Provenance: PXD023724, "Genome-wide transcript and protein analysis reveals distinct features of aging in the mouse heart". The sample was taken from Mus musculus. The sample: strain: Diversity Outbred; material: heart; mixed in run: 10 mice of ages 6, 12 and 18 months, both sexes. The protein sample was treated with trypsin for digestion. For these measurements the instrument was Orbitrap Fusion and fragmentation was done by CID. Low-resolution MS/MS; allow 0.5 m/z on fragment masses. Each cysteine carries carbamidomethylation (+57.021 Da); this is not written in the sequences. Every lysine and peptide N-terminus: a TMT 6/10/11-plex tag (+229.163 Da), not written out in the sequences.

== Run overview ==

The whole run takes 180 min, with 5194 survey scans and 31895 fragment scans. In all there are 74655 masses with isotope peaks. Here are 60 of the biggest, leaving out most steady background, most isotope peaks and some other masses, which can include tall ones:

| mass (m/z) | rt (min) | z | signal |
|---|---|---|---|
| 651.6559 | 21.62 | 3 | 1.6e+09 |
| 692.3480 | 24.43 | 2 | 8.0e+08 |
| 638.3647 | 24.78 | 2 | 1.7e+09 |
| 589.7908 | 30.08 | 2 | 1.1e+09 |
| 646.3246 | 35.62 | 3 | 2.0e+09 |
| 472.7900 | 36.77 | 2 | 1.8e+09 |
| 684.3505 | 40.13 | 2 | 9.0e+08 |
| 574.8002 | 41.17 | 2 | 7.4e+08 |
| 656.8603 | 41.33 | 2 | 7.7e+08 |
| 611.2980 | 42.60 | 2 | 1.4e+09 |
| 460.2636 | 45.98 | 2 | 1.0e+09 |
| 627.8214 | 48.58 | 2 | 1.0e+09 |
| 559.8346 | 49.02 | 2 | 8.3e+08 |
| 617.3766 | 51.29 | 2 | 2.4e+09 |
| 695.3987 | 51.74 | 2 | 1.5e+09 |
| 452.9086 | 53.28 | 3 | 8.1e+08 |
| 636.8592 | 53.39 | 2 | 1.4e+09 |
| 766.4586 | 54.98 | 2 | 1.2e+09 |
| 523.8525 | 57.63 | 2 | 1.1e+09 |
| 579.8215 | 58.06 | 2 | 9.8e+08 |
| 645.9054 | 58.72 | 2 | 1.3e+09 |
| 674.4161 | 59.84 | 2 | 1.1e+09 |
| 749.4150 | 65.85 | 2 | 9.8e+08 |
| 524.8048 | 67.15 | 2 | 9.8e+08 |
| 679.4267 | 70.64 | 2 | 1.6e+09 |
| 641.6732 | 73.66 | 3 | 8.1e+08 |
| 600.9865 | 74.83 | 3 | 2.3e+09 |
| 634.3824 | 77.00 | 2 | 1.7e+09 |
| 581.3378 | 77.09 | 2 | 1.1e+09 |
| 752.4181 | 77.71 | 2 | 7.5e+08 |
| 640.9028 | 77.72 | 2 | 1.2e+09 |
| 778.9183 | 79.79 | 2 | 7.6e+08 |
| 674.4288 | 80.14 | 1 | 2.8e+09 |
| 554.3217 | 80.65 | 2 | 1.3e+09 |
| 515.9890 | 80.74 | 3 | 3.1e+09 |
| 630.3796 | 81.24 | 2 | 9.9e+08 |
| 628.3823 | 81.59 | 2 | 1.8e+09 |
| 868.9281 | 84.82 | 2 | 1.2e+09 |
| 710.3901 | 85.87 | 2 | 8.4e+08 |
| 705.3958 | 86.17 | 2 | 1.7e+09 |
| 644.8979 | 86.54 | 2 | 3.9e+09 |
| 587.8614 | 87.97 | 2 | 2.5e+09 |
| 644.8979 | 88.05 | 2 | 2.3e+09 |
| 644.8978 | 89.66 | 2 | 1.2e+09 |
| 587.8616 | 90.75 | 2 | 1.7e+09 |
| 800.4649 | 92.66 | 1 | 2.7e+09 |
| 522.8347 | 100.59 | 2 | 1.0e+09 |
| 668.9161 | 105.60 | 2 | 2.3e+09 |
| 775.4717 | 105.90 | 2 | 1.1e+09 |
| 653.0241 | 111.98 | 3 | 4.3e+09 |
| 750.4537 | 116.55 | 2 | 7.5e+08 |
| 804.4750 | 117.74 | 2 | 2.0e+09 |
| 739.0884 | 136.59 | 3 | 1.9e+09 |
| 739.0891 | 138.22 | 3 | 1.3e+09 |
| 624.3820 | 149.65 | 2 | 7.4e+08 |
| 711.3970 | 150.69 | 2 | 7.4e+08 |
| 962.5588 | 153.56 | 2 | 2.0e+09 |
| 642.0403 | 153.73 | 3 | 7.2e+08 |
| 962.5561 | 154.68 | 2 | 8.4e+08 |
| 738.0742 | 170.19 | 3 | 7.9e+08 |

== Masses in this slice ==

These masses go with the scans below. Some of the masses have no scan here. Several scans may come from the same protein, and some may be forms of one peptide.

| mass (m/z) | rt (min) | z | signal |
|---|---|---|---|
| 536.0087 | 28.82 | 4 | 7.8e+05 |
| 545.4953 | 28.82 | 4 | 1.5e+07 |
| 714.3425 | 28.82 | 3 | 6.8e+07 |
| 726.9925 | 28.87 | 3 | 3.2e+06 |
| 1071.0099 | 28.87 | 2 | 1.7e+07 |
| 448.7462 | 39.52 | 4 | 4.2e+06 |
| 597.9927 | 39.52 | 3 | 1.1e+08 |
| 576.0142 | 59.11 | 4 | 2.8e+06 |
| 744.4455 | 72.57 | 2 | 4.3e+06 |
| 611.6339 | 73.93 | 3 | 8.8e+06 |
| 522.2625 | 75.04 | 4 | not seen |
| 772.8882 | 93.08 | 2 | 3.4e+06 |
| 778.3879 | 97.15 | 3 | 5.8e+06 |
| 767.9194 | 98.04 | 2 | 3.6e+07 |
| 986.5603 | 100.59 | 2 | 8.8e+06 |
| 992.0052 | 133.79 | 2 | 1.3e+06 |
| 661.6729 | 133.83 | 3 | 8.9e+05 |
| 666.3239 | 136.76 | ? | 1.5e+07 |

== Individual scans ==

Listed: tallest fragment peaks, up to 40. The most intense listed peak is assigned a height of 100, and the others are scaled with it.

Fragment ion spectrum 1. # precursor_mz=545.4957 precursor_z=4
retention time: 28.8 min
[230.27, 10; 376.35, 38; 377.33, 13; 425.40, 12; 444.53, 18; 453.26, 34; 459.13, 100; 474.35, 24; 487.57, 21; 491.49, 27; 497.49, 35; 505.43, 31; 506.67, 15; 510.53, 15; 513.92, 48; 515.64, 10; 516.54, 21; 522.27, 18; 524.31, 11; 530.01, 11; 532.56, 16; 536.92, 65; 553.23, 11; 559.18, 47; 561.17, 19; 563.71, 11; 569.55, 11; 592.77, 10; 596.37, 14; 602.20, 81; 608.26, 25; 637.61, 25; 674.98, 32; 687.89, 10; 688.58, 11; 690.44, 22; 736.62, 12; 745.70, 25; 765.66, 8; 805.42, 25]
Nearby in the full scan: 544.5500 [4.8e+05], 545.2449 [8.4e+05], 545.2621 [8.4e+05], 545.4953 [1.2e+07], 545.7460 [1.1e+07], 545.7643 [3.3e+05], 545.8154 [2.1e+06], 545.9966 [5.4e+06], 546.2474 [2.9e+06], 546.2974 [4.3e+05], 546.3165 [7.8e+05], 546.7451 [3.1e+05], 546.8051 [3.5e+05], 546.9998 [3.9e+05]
Explained peaks: 376.35 = y1; 505.43 = y2; 637.61 = y9++; 805.42 = b5; 745.70 = y11++; 474.35 = b2; 690.44 = b4; 444.53 = y5++; 377.33 = y1 isotope; 687.89 = y10++
Best candidate: EDSEDTGELSESQEK, carrying a calcium ion in place of two protons (+37.947 Da) at an undetermined site (prob. 90%)
From: SH3 domain-binding glutamic acid-rich protein (Sh3bgr, Q9WUZ7)

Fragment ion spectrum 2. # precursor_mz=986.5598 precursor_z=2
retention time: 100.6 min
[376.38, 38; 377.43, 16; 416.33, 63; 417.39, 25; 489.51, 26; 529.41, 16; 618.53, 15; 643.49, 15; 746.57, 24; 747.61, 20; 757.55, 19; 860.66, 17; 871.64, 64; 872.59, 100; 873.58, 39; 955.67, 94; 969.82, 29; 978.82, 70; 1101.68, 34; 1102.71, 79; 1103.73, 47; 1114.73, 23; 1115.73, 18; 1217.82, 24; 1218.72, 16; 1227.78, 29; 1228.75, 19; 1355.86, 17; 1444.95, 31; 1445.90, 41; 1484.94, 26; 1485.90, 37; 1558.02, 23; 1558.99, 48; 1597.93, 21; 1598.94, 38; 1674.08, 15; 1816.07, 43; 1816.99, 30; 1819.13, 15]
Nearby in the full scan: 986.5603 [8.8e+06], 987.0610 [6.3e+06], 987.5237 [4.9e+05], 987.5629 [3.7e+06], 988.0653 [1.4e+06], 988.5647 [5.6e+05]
Explained peaks: 871.64 = b7; 416.33 = b2; 376.38 = y1; 1101.68 = y7; 489.51 = y2; 417.39 = b2 isotope; 746.57 = y4; 529.41 = b3; 643.49 = b5; 618.53 = y3
Best candidate: ADIGGLDNQIQEIK (prob. 99%)
From: 26S proteasome regulatory subunit 4 (Psmc1, P62192)

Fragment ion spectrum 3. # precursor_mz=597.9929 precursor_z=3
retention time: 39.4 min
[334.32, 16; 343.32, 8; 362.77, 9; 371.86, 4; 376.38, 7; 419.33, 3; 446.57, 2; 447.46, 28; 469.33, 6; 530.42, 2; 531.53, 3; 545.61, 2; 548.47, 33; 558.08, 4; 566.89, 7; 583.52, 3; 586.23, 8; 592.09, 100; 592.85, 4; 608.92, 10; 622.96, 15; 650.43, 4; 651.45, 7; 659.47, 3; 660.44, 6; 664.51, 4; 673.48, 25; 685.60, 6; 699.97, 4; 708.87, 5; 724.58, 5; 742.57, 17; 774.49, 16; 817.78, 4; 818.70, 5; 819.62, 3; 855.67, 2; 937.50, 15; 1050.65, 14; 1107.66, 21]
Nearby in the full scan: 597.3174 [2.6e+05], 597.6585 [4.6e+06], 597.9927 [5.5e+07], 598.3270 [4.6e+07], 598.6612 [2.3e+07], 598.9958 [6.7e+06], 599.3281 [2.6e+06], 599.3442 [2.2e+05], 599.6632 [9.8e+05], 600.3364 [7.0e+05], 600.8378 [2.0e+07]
Explained peaks: 592.09 = prec-H2O+++; 548.47 = y3; 447.46 = y2; 673.48 = b10++; 1107.66 = b8; 742.57 = y5; 334.32 = y7-H2O+++ or y4-H2O++; 774.49 = b5; 937.50 = b6; 1050.65 = b7; 343.32 = y4++; 376.38 = y1; 566.89 = y8++; 685.60 = y4; 660.44 = b4; 469.33 = b6++; 724.58 = y5-H2O; 699.97 = b11-H2O++; 371.86 = y5++; 664.51 = b10-H2O++; 419.33 = y6-H2O++; 855.67 = y6; 530.42 = y3-H2O
Best candidate: ETAENYLGHTAK (prob. 99%)
From: Stress-70 protein, mitochondrial (Hspa9, P38647)

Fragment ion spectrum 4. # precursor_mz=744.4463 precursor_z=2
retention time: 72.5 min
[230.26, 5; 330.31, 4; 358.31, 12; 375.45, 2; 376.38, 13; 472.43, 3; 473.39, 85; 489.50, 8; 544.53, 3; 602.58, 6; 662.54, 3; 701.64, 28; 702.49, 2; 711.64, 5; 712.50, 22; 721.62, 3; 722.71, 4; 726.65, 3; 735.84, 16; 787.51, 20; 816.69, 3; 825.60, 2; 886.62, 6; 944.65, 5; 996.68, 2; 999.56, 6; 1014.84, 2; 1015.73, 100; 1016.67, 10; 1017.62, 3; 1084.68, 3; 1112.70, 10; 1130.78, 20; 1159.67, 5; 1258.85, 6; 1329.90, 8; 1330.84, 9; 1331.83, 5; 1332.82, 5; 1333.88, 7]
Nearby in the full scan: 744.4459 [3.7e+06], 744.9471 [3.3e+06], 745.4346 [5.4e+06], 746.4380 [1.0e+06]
Explained peaks: 1015.73 = y7; 473.39 = b2; 701.64 = y4; 1130.78 = y8; 787.51 = b5; 735.84 = prec-H2O++; 376.38 = y1; 358.31 = b1; 1112.70 = b8; 1016.67 = y7 isotope; 489.50 = y2; 999.56 = b7; 602.58 = y3; 886.62 = b6; 944.65 = y6; 330.31 = a1; 816.69 = y5; 1084.68 = a8; 472.43 = y2-NH3; 544.53 = b3; 702.49 = y4 isotope
Best candidate: QN(deam)AQDVLLK (prob. 95%)
From: Laminin subunit beta-1 (Lamb1, P02469)

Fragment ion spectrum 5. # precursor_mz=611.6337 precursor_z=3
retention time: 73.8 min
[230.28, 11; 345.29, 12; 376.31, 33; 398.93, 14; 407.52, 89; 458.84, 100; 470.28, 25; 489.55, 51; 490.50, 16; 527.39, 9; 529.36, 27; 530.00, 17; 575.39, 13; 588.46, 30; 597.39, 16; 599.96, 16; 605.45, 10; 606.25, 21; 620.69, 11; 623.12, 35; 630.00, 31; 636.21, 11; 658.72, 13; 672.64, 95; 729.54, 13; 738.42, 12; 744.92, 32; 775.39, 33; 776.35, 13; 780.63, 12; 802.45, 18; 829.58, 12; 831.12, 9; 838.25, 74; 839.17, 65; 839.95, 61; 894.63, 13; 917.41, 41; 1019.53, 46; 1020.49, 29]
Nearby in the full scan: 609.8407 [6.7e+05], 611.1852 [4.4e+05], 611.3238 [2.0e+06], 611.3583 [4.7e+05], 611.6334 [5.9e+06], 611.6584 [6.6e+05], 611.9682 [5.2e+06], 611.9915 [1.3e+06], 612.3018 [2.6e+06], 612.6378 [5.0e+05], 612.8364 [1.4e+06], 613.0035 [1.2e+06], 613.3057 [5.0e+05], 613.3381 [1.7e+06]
Explained peaks: 376.31 = y1; 744.92 = y10++; 630.00 = y8++; 470.28 = b6++; 802.45 = b5; 575.39 = b3; 729.54 = b10++; 894.63 = y5; 345.29 = b1; 780.63 = y4; 620.69 = b8++ or y8-H2O++; 527.39 = b7++
Best candidate: DTEQVDNWMSK and a sodium ion in place of a proton (+21.982 Da), position not fixed by the fragments (prob. 40%)
From: Spectrin alpha chain, non-erythrocytic 1 (Sptan1, P16546), if the peptide is right

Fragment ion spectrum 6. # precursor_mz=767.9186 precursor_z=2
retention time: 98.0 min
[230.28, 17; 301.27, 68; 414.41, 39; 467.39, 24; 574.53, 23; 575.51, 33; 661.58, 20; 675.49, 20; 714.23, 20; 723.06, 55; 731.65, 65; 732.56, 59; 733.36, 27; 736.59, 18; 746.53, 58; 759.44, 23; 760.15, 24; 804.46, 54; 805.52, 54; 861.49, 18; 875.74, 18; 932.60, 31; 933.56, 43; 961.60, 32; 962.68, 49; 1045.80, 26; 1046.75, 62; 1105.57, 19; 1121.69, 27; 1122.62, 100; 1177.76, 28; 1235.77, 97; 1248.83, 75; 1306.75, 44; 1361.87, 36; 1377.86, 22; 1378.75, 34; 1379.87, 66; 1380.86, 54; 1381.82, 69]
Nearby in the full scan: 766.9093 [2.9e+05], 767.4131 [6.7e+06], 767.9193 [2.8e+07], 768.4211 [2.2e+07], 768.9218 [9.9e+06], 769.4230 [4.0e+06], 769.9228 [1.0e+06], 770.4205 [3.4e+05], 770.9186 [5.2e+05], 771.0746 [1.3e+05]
Explained peaks: 301.27 = b1; 731.65 = y7; 804.46 = b5; 414.41 = b2; 961.60 = y9; 932.60 = b7; 1121.69 = y10; 1045.80 = b8; 574.53 = b3; 675.49 = b4; 875.74 = b6
Best candidate: AICTEAGLMALR (prob. 99%)
From: 26S proteasome regulatory subunit 4 (Psmc1, P62192)

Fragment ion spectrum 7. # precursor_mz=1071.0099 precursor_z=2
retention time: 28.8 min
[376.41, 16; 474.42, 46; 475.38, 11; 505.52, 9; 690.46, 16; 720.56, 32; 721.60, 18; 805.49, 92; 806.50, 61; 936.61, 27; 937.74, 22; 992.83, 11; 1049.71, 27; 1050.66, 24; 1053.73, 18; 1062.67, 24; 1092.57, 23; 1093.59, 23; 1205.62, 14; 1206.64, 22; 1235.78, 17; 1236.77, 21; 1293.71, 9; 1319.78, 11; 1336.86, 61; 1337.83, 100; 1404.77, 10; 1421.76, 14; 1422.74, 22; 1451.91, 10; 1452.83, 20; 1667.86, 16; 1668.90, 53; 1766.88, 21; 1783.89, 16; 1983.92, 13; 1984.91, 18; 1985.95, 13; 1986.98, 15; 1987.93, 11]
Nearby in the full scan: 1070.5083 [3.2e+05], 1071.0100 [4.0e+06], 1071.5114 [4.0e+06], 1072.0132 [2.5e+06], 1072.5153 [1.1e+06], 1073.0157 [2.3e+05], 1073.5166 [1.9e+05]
Against scan 1, this peptide measures about 37.95 Da lighter. Shared peaks include that scan's b2, b4, b5, y1 and y2.
Explained peaks: 805.49 = b5; 1336.86 = y10; 806.50 = b5 isotope; 474.42 = b2; 720.56 = y4; 1049.71 = y7; 936.61 = y6; 1092.57 = b8; 721.60 = y4 isotope; 1235.78 = y9; 376.41 = y1; 690.46 = b4; 1667.86 = y13; 1205.62 = b9; 1421.76 = b11; 475.38 = b2 isotope; 1319.78 = y10-NH3; 1451.91 = y11; 505.52 = y2
Best candidate: EDSEDTGELSESQEK (prob. 99%)
From: SH3 domain-binding glutamic acid-rich protein (Sh3bgr, Q9WUZ7)

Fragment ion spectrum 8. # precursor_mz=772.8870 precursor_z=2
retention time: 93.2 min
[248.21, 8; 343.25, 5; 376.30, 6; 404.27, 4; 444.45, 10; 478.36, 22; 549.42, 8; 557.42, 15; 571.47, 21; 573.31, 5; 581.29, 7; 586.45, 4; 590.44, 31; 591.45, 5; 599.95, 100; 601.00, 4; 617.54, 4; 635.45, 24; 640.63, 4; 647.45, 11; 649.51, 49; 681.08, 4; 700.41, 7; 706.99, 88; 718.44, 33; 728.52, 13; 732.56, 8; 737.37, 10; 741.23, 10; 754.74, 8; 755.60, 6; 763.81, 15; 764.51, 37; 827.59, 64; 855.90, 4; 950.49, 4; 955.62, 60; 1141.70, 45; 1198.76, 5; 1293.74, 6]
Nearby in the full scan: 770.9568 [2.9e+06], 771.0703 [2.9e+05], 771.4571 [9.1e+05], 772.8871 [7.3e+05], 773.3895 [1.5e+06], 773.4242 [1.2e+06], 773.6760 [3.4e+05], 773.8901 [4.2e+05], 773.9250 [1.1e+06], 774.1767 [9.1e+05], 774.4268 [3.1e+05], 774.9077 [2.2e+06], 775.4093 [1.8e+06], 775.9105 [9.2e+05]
Explained peaks: 599.95 = b8++ or y10-H2O++; 706.99 = b10++; 827.59 = b5; 955.62 = b6; 649.51 = b9++; 1141.70 = b7; 718.44 = y6; 590.44 = y5; 478.36 = b6++; 571.47 = b7++; 763.81 = prec-H2O++; 728.52 = b4; 444.45 = b2; 248.21 = y2; 581.29 = b3; 1198.76 = b8; 573.31 = y5-NH3; 591.45 = y5 isotope; 404.27 = y4
Best candidate: VDHFVQWGVDN (prob. 99%)
From: MICOS complex subunit Mic26 (Apoo, Q9DCZ4)

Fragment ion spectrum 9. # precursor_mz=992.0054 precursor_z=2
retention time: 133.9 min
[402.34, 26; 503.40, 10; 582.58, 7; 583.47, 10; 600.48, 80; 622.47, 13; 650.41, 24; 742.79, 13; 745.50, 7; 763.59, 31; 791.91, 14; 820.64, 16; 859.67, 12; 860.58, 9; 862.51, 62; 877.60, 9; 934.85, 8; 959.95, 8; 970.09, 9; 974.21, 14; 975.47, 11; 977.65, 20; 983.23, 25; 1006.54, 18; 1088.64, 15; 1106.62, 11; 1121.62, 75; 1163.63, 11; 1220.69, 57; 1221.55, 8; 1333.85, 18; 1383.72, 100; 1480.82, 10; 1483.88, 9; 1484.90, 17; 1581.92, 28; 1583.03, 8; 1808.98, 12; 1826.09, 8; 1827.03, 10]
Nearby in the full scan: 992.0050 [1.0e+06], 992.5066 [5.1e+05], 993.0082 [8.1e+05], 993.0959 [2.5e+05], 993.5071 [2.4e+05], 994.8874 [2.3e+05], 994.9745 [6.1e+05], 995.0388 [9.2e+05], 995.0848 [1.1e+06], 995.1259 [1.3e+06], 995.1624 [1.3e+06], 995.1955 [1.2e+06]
Explained peaks: 1383.72 = b11; 600.48 = y5; 1121.62 = b9; 862.51 = y7; 1220.69 = y11; 763.59 = b5; 1581.92 = y14; 402.34 = b2; 983.23 = prec-H2O++; 650.41 = b4; 977.65 = y8; 1006.54 = b8; 1333.85 = y12; 820.64 = b6; 1088.64 = y9-H2O; 622.47 = a4; 1808.98 = b15; 859.67 = b7-H2O; 1163.63 = y10; 1106.62 = y9; 1480.82 = y13; 503.40 = b3; 583.47 = y5-NH3; 877.60 = b7; 1583.03 = y14 isotope; 1221.55 = y11 isotope; 745.50 = b5-H2O
Best candidate: GDTFLGGEDFDQALLR (prob. 99%)
From: Stress-70 protein, mitochondrial (Hspa9, P38647)

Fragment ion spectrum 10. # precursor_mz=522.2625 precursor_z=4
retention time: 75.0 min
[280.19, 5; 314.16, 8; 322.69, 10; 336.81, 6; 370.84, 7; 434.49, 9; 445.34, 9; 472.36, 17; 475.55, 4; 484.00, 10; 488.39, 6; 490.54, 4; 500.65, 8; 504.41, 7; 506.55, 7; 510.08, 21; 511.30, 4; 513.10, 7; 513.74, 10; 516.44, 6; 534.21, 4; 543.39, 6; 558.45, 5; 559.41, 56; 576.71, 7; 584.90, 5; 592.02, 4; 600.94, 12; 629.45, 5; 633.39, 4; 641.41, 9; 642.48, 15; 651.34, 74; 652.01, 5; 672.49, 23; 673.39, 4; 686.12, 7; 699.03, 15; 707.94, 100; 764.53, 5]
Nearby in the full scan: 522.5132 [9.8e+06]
Explained peaks: 559.41 = y5 or b3; 672.49 = b4; 600.94 = y11++; 445.34 = b2; 488.39 = y4
Best candidate: SQNIITDSSSLNAEAIR and a calcium ion in place of two protons (+37.947 Da), position not fixed by the fragments (prob. 90%)
From: Spectrin beta chain, non-erythrocytic 1 (Sptbn1, Q62261)

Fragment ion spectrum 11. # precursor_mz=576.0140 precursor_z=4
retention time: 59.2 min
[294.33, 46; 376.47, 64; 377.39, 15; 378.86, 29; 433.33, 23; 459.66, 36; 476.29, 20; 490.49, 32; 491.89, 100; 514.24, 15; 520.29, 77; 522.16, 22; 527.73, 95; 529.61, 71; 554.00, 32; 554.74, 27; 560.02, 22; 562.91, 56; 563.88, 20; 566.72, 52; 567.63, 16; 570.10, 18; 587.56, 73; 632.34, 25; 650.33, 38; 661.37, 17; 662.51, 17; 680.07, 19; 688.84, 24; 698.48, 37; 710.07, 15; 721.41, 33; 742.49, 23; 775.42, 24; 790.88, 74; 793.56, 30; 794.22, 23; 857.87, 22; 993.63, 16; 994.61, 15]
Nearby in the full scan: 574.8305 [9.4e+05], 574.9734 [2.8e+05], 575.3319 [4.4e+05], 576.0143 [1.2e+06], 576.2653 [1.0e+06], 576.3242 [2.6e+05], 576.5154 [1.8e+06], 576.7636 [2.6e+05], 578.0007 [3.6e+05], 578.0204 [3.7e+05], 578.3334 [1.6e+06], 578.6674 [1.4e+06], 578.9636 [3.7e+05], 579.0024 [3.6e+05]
Explained peaks: no ion series assigned
Best candidate: not identified

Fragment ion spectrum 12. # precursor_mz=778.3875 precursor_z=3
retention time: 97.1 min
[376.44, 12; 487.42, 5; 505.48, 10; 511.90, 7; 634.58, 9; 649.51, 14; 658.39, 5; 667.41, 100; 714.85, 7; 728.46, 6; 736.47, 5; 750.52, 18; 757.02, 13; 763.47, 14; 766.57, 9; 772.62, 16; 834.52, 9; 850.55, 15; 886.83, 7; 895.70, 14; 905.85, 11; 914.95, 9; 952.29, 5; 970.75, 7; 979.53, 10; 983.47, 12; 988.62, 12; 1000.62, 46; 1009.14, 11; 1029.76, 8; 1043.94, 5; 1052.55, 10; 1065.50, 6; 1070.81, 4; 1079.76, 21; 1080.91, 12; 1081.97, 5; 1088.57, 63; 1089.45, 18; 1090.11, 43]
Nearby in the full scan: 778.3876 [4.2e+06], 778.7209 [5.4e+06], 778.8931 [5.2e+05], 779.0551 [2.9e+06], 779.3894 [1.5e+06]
Explained peaks: 750.52 = b11++; 850.55 = b13++; 649.51 = b9++; 895.70 = y13++; 763.47 = y4; 376.44 = y1; 1009.14 = y15++; 979.53 = b15++; 505.48 = y2; 634.58 = y3; 914.95 = b14++; 834.52 = y5; 714.85 = b10++; 970.75 = b15-H2O++; 658.39 = b4; 487.42 = y2-H2O; 952.29 = y14++
Best candidate: SNLNNIDFQMAAEEEK with a sodium ion in place of a proton (+21.982 Da) (unlocalised) (prob. 90%)
From: Adenylosuccinate lyase (Adsl, P54822)

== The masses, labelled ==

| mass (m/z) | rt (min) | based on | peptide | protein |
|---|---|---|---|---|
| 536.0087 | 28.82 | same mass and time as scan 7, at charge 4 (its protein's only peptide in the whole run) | EDSEDTGELSESQEK | Sh3bgr (rests on one peptide) |
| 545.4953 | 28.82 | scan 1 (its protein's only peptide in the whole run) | EDSEDTGELSESQEK + a calcium ion in place of two protons (+37.947 Da) (site open) | Sh3bgr (rests on one peptide) |
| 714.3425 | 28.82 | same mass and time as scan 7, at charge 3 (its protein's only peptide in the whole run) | EDSEDTGELSESQEK | Sh3bgr (rests on one peptide) |
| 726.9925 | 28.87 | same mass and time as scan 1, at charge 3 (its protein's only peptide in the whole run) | EDSEDTGELSESQEK with a calcium ion in place of two protons (+37.947 Da); the site is not settled | Sh3bgr (rests on one peptide) |
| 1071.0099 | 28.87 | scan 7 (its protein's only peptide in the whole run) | EDSEDTGELSESQEK | Sh3bgr (rests on one peptide) |
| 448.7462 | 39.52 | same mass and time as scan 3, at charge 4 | ETAENYLGHTAK | Hspa9 |
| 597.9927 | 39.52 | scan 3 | ETAENYLGHTAK | Hspa9 |
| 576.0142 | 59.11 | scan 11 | unassigned | - |
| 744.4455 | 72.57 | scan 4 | QN(deam)AQDVLLK | Lamb1 |
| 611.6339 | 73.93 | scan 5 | DTEQVDNWMSK plus a sodium ion in place of a proton (+21.982 Da), site not determined (only a guess) | Sptan1, if the peptide is right |
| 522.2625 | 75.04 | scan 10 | SQNIITDSSSLNAEAIR and a calcium ion in place of two protons (+37.947 Da), position not fixed by the fragments | Sptbn1 |
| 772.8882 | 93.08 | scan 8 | VDHFVQWGVDN | Apoo |
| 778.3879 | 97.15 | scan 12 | SNLNNIDFQMAAEEEK and a sodium ion in place of a proton (+21.982 Da), position not fixed by the fragments | Adsl |
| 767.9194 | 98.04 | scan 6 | AICTEAGLMALR | Psmc1 |
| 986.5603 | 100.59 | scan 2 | ADIGGLDNQIQEIK | Psmc1 |
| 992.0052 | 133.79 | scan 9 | GDTFLGGEDFDQALLR | Hspa9 |
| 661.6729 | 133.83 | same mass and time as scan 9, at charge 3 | GDTFLGGEDFDQALLR | Hspa9 |
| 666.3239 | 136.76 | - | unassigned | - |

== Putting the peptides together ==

- Scans 2 and 6: 2 peptides of 26S proteasome regulatory subunit 4 (Psmc1, P62192). These scans cover residues 185-198 and 397-408 of its 440 residues.
- Scans 3 and 9: 2 peptides of Stress-70 protein, mitochondrial (Hspa9, P38647). These scans cover residues 176-187 and 269-284 of its 679 residues.